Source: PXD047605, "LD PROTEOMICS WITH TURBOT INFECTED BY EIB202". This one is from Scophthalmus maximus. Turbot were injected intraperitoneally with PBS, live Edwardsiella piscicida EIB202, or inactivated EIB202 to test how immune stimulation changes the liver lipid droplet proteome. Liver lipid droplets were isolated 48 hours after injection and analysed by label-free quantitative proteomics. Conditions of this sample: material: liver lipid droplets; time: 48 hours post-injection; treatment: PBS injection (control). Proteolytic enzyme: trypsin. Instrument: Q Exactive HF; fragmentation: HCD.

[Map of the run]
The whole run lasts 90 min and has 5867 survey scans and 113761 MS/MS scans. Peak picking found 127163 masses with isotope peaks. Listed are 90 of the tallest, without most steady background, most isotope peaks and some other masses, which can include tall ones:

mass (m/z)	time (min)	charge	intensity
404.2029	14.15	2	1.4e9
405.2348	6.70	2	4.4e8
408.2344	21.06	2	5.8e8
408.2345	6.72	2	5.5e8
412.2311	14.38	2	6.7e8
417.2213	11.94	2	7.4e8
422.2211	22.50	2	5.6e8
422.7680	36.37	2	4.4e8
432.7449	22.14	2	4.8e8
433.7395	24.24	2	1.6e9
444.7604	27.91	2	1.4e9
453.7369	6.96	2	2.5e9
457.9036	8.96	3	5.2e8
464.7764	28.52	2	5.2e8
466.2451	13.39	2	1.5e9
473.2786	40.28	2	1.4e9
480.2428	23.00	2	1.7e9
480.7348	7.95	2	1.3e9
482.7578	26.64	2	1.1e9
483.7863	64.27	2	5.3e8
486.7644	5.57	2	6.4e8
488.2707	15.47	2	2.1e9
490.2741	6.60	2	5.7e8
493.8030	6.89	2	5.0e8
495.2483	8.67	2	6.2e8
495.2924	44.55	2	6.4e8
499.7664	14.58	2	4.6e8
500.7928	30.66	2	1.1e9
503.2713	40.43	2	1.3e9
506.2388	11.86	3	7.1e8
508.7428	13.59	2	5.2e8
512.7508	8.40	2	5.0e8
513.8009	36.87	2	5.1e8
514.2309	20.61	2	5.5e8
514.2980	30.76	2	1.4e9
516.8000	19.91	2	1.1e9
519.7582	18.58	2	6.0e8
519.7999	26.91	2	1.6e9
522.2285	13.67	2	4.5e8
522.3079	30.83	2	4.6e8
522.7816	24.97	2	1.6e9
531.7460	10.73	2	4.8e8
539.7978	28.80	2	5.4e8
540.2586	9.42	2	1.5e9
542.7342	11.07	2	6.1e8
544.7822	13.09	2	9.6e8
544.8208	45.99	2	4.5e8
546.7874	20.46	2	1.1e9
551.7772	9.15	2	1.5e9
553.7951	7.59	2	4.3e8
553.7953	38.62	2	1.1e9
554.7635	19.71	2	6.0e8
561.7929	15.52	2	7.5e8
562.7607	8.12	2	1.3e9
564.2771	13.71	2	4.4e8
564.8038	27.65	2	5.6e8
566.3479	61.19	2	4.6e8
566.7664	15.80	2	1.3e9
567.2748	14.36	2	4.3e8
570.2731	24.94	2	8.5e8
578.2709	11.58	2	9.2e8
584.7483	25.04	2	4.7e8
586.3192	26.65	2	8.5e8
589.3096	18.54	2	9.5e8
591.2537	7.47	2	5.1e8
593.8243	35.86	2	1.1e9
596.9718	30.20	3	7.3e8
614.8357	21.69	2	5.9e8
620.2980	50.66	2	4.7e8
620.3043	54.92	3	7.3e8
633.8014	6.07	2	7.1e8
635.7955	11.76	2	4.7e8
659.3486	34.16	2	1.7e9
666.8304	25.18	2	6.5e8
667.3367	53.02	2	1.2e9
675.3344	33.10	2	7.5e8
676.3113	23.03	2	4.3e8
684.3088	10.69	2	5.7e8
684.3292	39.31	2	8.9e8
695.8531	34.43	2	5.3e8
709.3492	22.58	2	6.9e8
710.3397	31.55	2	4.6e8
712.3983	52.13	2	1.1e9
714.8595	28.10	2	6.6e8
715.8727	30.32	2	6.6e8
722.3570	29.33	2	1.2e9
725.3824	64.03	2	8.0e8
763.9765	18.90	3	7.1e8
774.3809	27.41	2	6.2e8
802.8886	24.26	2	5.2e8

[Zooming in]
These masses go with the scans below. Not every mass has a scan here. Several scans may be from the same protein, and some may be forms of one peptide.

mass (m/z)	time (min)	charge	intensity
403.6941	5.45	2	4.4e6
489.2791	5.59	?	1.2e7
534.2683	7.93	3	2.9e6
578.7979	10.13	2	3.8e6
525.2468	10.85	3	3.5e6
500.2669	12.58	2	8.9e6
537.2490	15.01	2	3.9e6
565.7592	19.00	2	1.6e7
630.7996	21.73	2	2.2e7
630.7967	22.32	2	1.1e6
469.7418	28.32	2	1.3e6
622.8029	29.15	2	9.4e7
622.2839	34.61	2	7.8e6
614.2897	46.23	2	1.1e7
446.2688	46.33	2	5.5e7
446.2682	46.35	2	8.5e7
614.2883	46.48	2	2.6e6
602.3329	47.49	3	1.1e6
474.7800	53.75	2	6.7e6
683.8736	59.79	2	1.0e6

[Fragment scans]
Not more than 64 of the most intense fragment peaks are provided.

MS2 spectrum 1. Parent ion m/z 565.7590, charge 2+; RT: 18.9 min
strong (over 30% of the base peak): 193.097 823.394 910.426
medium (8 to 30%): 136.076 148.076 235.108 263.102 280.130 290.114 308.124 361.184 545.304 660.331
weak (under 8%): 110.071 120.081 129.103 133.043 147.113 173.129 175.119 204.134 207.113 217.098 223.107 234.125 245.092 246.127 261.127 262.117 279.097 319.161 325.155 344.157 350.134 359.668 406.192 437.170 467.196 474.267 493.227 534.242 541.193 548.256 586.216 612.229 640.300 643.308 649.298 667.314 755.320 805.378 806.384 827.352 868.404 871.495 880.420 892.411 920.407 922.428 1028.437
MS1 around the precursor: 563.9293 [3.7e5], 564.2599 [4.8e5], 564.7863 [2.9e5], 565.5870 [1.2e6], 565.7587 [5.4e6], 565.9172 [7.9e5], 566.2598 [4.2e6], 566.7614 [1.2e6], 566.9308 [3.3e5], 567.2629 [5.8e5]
Call: (+57.02)-YSYDALGER
ID confidence: medium
Fragment matches: 136.076 -> Y immonium, 175.119 -> y1, 193.097 -> a1, 279.097 -> YD internal, 280.130 -> a2, 290.114 -> b2-H2O, 308.124 -> b2, 344.157 -> y3-NH3, 350.134 -> YDA internal, 361.184 -> y3, 474.267 -> y4, 545.304 -> y5, 586.216 -> b4, 643.308 -> y6-NH3, 660.331 -> y6, 805.378 -> y7-H2O, 823.394 -> y7, 827.352 -> b7, 892.411 -> y8-H2O, 910.426 -> y8

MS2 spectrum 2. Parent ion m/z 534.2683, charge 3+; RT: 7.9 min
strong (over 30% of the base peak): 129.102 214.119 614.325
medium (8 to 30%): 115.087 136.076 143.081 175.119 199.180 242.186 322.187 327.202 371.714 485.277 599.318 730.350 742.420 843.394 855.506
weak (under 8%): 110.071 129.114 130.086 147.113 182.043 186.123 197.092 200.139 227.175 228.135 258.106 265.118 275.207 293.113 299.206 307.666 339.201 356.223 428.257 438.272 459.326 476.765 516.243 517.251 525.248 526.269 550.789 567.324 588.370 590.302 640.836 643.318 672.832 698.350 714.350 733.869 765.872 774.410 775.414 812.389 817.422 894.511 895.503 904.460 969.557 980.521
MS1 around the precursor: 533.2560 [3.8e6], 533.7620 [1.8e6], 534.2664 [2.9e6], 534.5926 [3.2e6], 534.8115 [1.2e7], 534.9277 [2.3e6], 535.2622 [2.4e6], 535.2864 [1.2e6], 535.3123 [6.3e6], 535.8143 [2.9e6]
Call: no peptide assigned

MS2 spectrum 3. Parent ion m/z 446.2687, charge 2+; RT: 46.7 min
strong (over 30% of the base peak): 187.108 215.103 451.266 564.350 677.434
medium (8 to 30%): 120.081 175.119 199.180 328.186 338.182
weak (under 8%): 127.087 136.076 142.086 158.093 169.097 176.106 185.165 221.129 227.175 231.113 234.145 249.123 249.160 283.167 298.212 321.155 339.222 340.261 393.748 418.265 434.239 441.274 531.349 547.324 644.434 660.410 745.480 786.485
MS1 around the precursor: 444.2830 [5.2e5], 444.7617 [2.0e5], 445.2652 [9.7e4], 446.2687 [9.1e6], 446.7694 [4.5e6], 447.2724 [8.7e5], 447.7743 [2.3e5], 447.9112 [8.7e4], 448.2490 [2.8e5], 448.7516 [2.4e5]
Call: DVLLLYR
ID confidence: high
Fragment matches: 136.076 -> Y immonium, 158.093 -> y1-NH3, 175.119 -> y1, 187.108 -> a2, 199.180 -> LL-CO internal, 215.103 -> b2, 227.175 -> LL internal, 321.155 -> y2-NH3, 328.186 -> b3, 338.182 -> y2, 339.222 -> y5^2, 340.261 -> LLL internal, 434.239 -> y3-NH3, 441.274 -> b4, 451.266 -> y3, 547.324 -> y4-NH3, 564.350 -> y4, 660.410 -> y5-NH3, 677.434 -> y5

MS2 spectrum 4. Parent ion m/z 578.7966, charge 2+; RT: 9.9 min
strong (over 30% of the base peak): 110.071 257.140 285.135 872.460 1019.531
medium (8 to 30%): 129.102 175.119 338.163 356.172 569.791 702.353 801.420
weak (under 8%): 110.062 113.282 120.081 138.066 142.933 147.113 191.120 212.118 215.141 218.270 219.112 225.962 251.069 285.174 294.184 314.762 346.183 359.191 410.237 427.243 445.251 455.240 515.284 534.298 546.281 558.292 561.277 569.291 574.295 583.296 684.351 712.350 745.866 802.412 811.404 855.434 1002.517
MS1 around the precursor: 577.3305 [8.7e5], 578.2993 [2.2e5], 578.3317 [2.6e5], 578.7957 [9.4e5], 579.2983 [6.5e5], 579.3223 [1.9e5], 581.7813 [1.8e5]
Call: HFAVQEVGNR
ID confidence: high
Fragment matches: 110.071 -> H immonium, 120.081 -> F immonium, 175.119 -> y1, 191.120 -> FA-CO internal, 219.112 -> FA internal, 257.140 -> a2, 285.135 -> b2, 338.163 -> b3-H2O, 346.183 -> y3, 356.172 -> b3, 427.243 -> y4-H2O, 445.251 -> y4, 455.240 -> b4, 569.791 -> p-H2O^2, 574.295 -> y5, 583.296 -> b5, 684.351 -> y6-H2O, 702.353 -> y6, 712.350 -> b6, 801.420 -> y7, 811.404 -> b7, 855.434 -> y8-NH3, 872.460 -> y8, 1019.531 -> y9

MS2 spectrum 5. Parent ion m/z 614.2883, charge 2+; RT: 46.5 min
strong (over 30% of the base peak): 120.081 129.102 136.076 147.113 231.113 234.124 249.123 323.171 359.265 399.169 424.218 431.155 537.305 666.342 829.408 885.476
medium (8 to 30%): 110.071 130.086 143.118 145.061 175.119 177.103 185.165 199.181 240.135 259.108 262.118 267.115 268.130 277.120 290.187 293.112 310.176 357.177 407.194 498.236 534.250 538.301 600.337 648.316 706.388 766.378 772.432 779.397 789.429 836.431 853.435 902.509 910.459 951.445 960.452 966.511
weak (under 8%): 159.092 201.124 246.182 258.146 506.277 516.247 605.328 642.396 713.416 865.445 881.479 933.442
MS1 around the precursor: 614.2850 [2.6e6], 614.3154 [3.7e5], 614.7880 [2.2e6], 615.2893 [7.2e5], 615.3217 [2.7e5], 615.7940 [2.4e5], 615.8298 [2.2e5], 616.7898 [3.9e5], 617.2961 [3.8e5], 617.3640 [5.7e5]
Call: (-17.03)-QGVMYEINYK
ID confidence: high
Fragment matches: 129.102 -> y1-H2O, 130.086 -> y1-NH3, 136.076 -> Y immonium, 147.113 -> y1, 240.135 -> a3, 268.130 -> b3, 310.176 -> y2, 357.177 -> EIN internal, 399.169 -> b4, 407.194 -> y3-NH3, 424.218 -> y3, 537.305 -> y4, 666.342 -> y5, 829.408 -> y6, 960.452 -> y7

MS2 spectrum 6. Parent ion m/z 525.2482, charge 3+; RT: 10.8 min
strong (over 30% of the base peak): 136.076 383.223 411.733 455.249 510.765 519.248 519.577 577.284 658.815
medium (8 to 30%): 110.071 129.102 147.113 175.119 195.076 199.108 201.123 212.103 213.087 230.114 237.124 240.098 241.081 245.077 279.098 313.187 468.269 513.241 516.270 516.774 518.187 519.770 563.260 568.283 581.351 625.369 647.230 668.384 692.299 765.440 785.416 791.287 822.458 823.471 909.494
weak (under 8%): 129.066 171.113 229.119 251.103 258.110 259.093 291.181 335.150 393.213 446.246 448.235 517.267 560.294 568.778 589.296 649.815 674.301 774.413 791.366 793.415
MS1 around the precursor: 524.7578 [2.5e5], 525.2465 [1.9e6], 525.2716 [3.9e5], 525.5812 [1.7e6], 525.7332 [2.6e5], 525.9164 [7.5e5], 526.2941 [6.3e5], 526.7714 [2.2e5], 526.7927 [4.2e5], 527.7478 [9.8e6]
Call: no confident match

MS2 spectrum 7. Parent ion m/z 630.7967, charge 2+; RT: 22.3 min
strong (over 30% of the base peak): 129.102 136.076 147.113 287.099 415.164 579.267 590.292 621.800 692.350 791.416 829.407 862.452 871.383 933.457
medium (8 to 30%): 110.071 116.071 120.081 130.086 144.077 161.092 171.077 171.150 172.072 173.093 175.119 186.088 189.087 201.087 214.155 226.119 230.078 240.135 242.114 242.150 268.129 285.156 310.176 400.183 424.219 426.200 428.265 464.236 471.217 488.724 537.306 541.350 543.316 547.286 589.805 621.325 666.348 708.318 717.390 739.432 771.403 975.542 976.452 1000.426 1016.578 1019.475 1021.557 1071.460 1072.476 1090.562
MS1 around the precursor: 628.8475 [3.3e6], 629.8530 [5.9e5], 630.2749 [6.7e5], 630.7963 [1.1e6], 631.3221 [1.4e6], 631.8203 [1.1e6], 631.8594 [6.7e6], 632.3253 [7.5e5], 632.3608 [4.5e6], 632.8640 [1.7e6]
Against scan 5, the neutral mass is about 33.02 Da heavier. The peaks in common include that scan's y1, y2, y3, y4, y5 and y6.
Call: QGVM(+15.99)YEINYK
ID confidence: fairly high
Fragment matches: 129.102 -> y1-H2O, 130.086 -> y1-NH3, 136.076 -> Y immonium, 147.113 -> y1, 186.088 -> b2, 268.129 -> b3-NH3, 285.156 -> b3, 310.176 -> y2, 415.164 -> b4-NH3, 424.219 -> y3, 488.724 -> y7^2, 537.306 -> y4, 621.800 -> p-H2O^2, 666.348 -> y5, 829.407 -> y6, 976.452 -> y7

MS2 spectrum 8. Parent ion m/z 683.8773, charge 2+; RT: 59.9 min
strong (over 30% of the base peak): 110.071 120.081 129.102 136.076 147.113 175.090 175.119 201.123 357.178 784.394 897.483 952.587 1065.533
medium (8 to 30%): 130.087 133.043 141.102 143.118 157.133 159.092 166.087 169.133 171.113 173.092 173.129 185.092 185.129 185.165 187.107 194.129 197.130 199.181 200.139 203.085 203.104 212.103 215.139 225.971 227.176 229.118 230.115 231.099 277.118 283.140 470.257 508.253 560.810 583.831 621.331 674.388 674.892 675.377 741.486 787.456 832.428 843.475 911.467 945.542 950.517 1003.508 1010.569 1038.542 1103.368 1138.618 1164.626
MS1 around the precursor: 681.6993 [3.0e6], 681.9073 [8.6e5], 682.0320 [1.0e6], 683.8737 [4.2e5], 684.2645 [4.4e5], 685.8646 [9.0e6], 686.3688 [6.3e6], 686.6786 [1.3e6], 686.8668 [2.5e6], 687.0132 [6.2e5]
Call: VEQLLYLGFER
ID confidence: fairly high
Fragment matches: 120.081 -> F immonium, 136.076 -> Y immonium, 175.119 -> y1, 201.123 -> a2, 229.118 -> b2, 357.178 -> b3, 470.257 -> b4, 508.253 -> y4, 560.810 -> y9-H2O^2, 621.331 -> y5, 784.394 -> y6, 897.483 -> y7, 1010.569 -> y8, 1138.618 -> y9

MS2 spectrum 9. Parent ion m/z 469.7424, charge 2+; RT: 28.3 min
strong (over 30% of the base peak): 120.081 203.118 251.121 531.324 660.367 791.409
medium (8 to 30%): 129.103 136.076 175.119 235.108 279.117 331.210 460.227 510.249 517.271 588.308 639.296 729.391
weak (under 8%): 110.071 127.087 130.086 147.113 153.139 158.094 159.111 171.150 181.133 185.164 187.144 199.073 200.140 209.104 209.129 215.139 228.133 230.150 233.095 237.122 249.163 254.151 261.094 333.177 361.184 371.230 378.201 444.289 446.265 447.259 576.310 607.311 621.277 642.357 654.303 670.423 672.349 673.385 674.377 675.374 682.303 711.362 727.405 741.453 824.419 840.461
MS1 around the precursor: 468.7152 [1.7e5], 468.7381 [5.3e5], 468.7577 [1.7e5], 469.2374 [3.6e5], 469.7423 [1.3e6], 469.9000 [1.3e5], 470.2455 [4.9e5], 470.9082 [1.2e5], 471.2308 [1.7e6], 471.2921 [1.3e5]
Call: FMESLGVR
ID confidence: high
Fragment matches: 120.081 -> F immonium, 158.094 -> y1-NH3, 175.119 -> y1, 251.121 -> a2, 279.117 -> b2, 331.210 -> y3, 444.289 -> y4, 531.324 -> y5, 642.357 -> y6-H2O, 660.367 -> y6, 791.409 -> y7

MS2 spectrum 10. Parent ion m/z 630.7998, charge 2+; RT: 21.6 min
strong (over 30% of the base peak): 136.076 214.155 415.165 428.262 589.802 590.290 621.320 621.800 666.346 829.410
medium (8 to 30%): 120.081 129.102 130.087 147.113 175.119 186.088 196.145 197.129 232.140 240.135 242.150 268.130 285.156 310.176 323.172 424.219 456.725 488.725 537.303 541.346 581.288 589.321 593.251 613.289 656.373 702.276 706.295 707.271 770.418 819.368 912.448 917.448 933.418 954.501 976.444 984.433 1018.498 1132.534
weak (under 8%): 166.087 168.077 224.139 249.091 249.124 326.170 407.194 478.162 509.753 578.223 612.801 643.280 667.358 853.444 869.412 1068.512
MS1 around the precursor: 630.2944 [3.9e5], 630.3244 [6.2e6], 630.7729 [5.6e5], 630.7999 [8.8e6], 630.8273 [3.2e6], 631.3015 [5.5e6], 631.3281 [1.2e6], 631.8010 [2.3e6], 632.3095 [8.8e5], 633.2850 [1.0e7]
The same precursor as scan 7. The peaks in common include that scan's y1, y2, y3, y4, y5, y6, y7 and y7^2.
Call: QGVM(+15.99)YEINYK
ID confidence: high
Fragment matches: 129.102 -> y1-H2O, 130.087 -> y1-NH3, 136.076 -> Y immonium, 147.113 -> y1, 168.077 -> b2-H2O, 186.088 -> b2, 268.130 -> b3-NH3, 285.156 -> b3, 310.176 -> y2, 407.194 -> y3-NH3, 415.165 -> b4-NH3, 424.219 -> y3, 456.725 -> y7-CH4SO^2, 488.725 -> y7^2, 537.303 -> y4, 578.223 -> b5-NH3, 621.800 -> p-H2O^2, 666.346 -> y5, 707.271 -> b6-NH3, 819.368 -> b7-H2O, 829.410 -> y6, 912.448 -> y7-CH4SO, 933.418 -> b8-H2O, 976.444 -> y7, 1132.534 -> y9
Another precursor seems to contribute: QITM(+15.99)NDLPVGR [z=2] - 175.119 -> y1, 232.140 -> y2, 242.150 -> b2, 428.262 -> y4, 541.346 -> y5, 656.373 -> y6, 770.418 -> y7, 917.448 -> y8, 1018.498 -> y9

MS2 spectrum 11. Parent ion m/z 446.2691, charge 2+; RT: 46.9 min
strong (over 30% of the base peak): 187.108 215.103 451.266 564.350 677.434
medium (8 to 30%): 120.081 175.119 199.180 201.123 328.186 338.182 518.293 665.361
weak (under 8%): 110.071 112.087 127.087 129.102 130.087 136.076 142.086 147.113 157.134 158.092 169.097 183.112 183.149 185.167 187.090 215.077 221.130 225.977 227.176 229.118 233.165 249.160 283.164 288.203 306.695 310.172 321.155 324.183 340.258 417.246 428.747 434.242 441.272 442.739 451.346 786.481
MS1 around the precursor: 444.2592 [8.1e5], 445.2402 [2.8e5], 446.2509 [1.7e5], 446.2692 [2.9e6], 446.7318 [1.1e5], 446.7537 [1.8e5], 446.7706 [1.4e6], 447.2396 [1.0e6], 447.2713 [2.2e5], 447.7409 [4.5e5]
The same precursor as scan 3 and at about the same time. The peaks in common include scan 3's b2, b3, b4, y1, y2, y3, y4 and y5.
Call: DVLLLYR
ID confidence: high
Fragment matches: 112.087 -> R-NH3 immonium, 136.076 -> Y immonium, 158.092 -> y1-NH3, 175.119 -> y1, 187.108 -> a2, 199.180 -> LL-CO internal, 215.103 -> b2, 227.176 -> LL internal, 310.172 -> b3-H2O, 321.155 -> y2-NH3, 328.186 -> b3, 338.182 -> y2, 340.258 -> LLL internal, 434.242 -> y3-NH3, 441.272 -> b4, 451.266 -> y3, 564.350 -> y4, 677.434 -> y5

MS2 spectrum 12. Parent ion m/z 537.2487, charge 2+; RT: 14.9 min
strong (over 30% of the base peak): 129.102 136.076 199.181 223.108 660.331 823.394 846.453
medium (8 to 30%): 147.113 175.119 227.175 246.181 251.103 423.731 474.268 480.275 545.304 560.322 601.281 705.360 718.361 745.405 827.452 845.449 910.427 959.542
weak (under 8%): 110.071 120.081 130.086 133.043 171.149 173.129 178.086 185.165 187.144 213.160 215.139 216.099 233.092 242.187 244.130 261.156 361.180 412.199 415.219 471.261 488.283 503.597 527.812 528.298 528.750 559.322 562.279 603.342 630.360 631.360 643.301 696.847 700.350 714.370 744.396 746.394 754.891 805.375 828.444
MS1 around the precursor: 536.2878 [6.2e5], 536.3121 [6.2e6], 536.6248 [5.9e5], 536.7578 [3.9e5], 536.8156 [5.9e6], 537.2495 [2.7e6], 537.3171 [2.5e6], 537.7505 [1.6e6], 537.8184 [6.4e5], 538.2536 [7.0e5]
Call: YSYDALGER
ID confidence: high
Fragment matches: 136.076 -> Y immonium, 175.119 -> y1, 223.108 -> a2, 233.092 -> b2-H2O, 251.103 -> b2, 361.180 -> y3, 412.199 -> y7^2, 474.268 -> y4, 545.304 -> y5, 643.301 -> y6-NH3, 660.331 -> y6, 823.394 -> y7, 910.427 -> y8

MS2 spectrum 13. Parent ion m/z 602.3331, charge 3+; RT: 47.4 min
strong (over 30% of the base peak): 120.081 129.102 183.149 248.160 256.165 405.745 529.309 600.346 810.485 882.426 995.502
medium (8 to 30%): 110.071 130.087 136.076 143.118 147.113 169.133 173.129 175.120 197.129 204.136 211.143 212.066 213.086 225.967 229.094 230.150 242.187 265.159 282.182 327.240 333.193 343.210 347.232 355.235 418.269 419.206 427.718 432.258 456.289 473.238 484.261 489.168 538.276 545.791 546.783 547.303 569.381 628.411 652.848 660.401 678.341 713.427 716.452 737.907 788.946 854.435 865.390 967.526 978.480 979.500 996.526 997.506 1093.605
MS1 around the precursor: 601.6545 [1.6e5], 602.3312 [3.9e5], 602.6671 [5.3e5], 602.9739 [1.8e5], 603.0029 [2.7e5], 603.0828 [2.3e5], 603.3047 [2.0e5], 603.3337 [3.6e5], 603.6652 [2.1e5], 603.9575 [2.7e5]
Call: NNAQLHGFIPIAPVGTR
ID confidence: high
Fragment matches: 110.071 -> H immonium, 120.081 -> F immonium, 169.133 -> PV-CO internal, 175.120 -> y1, 183.149 -> IP-CO internal, 197.129 -> PV internal, 211.143 -> IP internal, 212.066 -> b2-NH3, 229.094 -> b2, 265.159 -> y5^2, 282.182 -> PIA internal, 333.193 -> y3, 405.745 -> y8^2, 432.258 -> y4, 529.309 -> y5, 538.276 -> b10-NH3^2, 546.783 -> b10^2, 600.346 -> y6, 678.341 -> b6, 713.427 -> y7, 788.946 -> y15^2, 810.485 -> y8, 865.390 -> b8-NH3, 882.426 -> b8, 978.480 -> b9-NH3, 995.502 -> b9

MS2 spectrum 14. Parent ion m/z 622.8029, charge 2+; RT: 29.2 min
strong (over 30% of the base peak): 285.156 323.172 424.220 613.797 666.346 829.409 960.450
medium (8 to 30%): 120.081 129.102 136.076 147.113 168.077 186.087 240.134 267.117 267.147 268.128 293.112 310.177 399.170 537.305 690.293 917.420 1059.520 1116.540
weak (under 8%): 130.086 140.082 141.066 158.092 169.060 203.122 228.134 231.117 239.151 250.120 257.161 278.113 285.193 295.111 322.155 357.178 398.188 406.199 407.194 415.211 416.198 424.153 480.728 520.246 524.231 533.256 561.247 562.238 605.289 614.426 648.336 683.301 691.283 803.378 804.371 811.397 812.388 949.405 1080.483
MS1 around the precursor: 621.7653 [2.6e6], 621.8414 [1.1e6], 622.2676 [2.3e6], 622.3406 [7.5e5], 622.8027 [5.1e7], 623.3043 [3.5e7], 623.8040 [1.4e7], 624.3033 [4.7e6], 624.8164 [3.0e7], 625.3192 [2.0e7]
Against scan 7, this peptide measures about 15.99 Da lighter. The peaks in common include that scan's b2, b3, y1, y2, y3, y4, y5 and y6. Shifted by that mass, divided by the ion's charge: scan 7's y7 to 960.450, y7^2 to 480.728.
Call: QGVMYEINYK
ID confidence: high
Fragment matches: 129.102 -> y1-H2O, 130.086 -> y1-NH3, 136.076 -> Y immonium, 147.113 -> y1, 158.092 -> a2, 168.077 -> b2-H2O, 169.060 -> b2-NH3, 186.087 -> b2, 203.122 -> VM-CO internal, 228.134 -> IN internal, 231.117 -> VM internal, 250.120 -> NY-CO internal, 257.161 -> a3, 267.117 -> MY-CO internal, 267.147 -> b3-H2O, 268.128 -> b3-NH3, 278.113 -> NY internal, 285.156 -> b3, 293.112 -> YE internal, 295.111 -> MY internal, 310.177 -> y2, 357.178 -> EIN internal, 398.188 -> b4-H2O, 399.170 -> b4-NH3, 406.199 -> y6-H2O^2, 407.194 -> y3-NH3, 415.211 -> y6^2, 416.198 -> b4, 424.153 -> MYE internal, 424.220 -> y3, 480.728 -> y7^2, 537.305 -> y4, 561.247 -> b5-H2O, 562.238 -> b5-NH3, 613.797 -> p-H2O^2, 648.336 -> y5-H2O, 666.346 -> y5, 690.293 -> b6-H2O, 803.378 -> b7-H2O, 811.397 -> y6-H2O, 812.388 -> y6-NH3, 829.409 -> y6, 917.420 -> b8-H2O, 960.450 -> y7, 1059.520 -> y8, 1080.483 -> b9-H2O, 1116.540 -> y9

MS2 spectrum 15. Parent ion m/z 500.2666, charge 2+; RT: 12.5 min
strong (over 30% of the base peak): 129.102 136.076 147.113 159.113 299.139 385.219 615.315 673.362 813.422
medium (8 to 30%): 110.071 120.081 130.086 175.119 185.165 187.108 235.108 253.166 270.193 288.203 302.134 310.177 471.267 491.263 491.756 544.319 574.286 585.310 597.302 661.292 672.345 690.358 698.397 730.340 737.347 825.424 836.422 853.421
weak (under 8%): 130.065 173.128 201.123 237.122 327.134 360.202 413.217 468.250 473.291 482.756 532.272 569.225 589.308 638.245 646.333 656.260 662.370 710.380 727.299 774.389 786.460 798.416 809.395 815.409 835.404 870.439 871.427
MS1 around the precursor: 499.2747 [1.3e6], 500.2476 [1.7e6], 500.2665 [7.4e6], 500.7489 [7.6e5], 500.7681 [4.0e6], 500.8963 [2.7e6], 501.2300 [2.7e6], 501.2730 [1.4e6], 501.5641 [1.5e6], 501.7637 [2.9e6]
Call: LRDFGTYK
ID confidence: high
Fragment matches: 120.081 -> F immonium, 129.102 -> y1-H2O, 130.086 -> y1-NH3, 136.076 -> Y immonium, 147.113 -> y1, 253.166 -> b2-NH3, 270.193 -> b2, 310.177 -> y2, 385.219 -> b3, 468.250 -> y4, 491.263 -> p-H2O^2, 491.756 -> p-NH3^2, 589.308 -> b5, 597.302 -> y5-H2O, 615.315 -> y5, 672.345 -> b6-H2O, 690.358 -> b6, 730.340 -> y6, 825.424 -> a7, 835.404 -> b7-H2O, 853.421 -> b7
Another precursor seems to contribute: YYEALANR [z=2] - 175.119 -> y1, 327.134 -> b2, 360.202 -> y3, 544.319 -> y5, 673.362 -> y6, 836.422 -> y7

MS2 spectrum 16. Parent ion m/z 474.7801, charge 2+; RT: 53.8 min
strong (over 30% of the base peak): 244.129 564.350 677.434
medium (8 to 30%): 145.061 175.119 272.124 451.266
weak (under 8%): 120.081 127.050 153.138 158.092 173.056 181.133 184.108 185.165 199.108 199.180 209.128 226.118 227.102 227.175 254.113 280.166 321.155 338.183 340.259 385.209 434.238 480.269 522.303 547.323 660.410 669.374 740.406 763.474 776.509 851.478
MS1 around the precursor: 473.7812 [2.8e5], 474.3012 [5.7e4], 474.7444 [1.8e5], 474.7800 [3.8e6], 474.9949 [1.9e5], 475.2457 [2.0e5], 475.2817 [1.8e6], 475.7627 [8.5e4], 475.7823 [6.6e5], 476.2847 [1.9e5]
Relative to scan 11, the neutral mass is about 57.02 Da heavier. Recurring here: scan 11's y1, y2, y3, y4 and y5. Moved by the same mass: scan 11's b2 to 272.124, b3 to 385.209.
Call: (+57.02)-DVLLLYR
ID confidence: fairly high
Lower-ranked matches: D(+57.02)VLLLYR - very low
These differ only in where the modification sits.
Fragment matches for the first candidate: 145.061 -> a1, 158.092 -> y1-NH3, 173.056 -> b1, 175.119 -> y1, 199.180 -> LL-CO internal, 227.175 -> LL internal, 244.129 -> a2, 254.113 -> b2-H2O, 272.124 -> b2, 321.155 -> y2-NH3, 338.183 -> y2, 340.259 -> LLL internal, 385.209 -> b3, 434.238 -> y3-NH3, 451.266 -> y3, 547.323 -> y4-NH3, 564.350 -> y4, 660.410 -> y5-NH3, 677.434 -> y5, 776.509 -> y6

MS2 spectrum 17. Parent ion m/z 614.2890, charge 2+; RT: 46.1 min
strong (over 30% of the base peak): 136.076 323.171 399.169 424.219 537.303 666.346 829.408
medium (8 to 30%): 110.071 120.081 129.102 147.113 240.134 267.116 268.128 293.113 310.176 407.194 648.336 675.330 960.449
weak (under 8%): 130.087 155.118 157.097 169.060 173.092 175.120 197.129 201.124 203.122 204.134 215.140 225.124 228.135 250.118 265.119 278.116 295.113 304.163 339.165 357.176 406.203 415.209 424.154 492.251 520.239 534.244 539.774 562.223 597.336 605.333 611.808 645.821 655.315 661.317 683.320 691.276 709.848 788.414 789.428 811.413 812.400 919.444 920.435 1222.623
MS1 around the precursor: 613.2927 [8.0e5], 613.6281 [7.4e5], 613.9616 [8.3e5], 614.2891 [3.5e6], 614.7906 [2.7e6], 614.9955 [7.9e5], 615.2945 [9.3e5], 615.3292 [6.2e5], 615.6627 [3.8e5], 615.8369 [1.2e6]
The same precursor as scan 5 and at about the same time. The peaks in common include scan 5's b4, y1, y2, y3, y4, y5, y6 and y7.
Call: (-17.03)-QGVMYEINYK
ID confidence: high
Fragment matches: 129.102 -> y1-H2O, 130.087 -> y1-NH3, 136.076 -> Y immonium, 147.113 -> y1, 157.097 -> GV internal, 169.060 -> b2, 228.135 -> IN internal, 240.134 -> a3, 250.118 -> b3-H2O, 265.119 -> YE-CO internal, 267.116 -> MY-CO internal, 268.128 -> b3, 293.113 -> YE internal, 295.113 -> MY internal, 310.176 -> y2, 339.165 -> EIN-H2O internal, 357.176 -> EIN internal, 399.169 -> b4, 406.203 -> y6-H2O^2, 407.194 -> y3-NH3, 415.209 -> y6^2, 424.154 -> MYE internal, 424.219 -> y3, 520.239 -> YEIN internal, 537.303 -> y4, 648.336 -> y5-H2O, 666.346 -> y5, 691.276 -> b6, 829.408 -> y6, 960.449 -> y7

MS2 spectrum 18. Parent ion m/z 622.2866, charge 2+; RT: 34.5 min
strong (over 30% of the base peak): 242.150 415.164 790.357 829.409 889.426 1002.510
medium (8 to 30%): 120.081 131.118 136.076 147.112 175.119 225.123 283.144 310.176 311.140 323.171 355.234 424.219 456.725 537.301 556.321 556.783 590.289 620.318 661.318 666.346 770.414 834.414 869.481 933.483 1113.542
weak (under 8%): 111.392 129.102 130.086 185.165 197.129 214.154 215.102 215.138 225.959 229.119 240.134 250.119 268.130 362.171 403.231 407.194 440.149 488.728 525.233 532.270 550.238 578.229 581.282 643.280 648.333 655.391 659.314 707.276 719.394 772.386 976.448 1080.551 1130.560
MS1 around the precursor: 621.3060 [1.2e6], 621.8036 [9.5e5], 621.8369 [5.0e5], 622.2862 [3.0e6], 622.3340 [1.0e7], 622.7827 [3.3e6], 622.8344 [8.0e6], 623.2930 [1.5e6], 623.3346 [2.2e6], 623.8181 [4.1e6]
Relative to scan 17, this peptide measures about 16.00 Da heavier. Recurring here: scan 17's b3, y1, y2, y3, y4, y5 and y6. Shifted by that mass: scan 17's b4 to 415.164, b6 to 707.276, y7 to 976.448.
Call: (-17.03)-QGVM(+15.99)YEINYK
ID confidence: high
Fragment matches: 129.102 -> y1-H2O, 130.086 -> y1-NH3, 136.076 -> Y immonium, 147.112 -> y1, 240.134 -> a3, 250.119 -> b3-H2O, 268.130 -> b3, 310.176 -> y2, 407.194 -> y3-NH3, 415.164 -> b4, 424.219 -> y3, 440.149 -> M(+15.99)YE internal, 456.725 -> y7-CH4SO^2, 488.728 -> y7^2, 537.301 -> y4, 578.229 -> b5, 590.289 -> p-CH4SO^2, 648.333 -> y5-H2O, 666.346 -> y5, 707.276 -> b6, 829.409 -> y6, 976.448 -> y7
Another precursor seems to contribute: IQLVEEELDR [z=2] - 175.119 -> y1, 242.150 -> b2, 355.234 -> b3, 403.231 -> y3, 532.270 -> y4, 661.318 -> y5, 790.357 -> y6, 889.426 -> y7, 1002.510 -> y8

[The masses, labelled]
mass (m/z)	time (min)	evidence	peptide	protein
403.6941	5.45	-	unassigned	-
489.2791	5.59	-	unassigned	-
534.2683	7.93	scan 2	unassigned	-
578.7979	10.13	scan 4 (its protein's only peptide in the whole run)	HFAVQEVGNR	ubxn4 (rests on one peptide)
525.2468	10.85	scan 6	unassigned	-
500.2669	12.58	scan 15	LRDFGTYK	Ependymin-like (A0A8D3ASN1)
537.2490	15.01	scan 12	YSYDALGER	Ependymin-like (A0A8D3ASN1)
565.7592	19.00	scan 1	(+57.02)-YSYDALGER (uncertain)	Ependymin-like (A0A8D3ASN1), if the peptide is right
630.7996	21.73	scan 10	QGVM(+15.99)YEINYK	Ependymin-like (A0A8D3ASN1)
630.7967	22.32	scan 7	QGVM(+15.99)YEINYK	Ependymin-like (A0A8D3ASN1)
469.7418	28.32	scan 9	FMESLGVR	N-acyl-L-amino-acid amidohydrolase (A0A6A4SSN1)
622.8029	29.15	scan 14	QGVMYEINYK	Ependymin-like (A0A8D3ASN1)
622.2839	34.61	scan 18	(-17.03)-QGVM(+15.99)YEINYK	Ependymin-like (A0A8D3ASN1)
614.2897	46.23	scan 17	(-17.03)-QGVMYEINYK	Ependymin-like (A0A8D3ASN1)
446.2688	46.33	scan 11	DVLLLYR	Ependymin-like (A0A8D3ASN1)
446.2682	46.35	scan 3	DVLLLYR	Ependymin-like (A0A8D3ASN1)
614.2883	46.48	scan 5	(-17.03)-QGVMYEINYK	Ependymin-like (A0A8D3ASN1)
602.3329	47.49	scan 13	NNAQLHGFIPIAPVGTR	N-acyl-L-amino-acid amidohydrolase (A0A6A4SSN1)
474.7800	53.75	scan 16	(+57.02)-DVLLLYR (site uncertain)	Ependymin-like (A0A8D3ASN1)
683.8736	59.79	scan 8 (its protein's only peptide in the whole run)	VEQLLYLGFER	nub1 (rests on one peptide)

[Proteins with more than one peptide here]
- Scans 3, 5, 7, 10, 11, 12, 14, 15, 16, 17 and 18: 4 peptides of Ependymin-like (LOC118300776, A0A8D3ASN1). These scans cover residues 47-55, 58-65 and 72-88 of its 286 residues. Scan 1 may belong here too.
- Scans 9 and 13: 2 peptides of N-acyl-L-amino-acid amidohydrolase (F2P81_012638, A0A6A4SSN1). These scans cover residues 667-674 and 695-711 of its 1153 residues.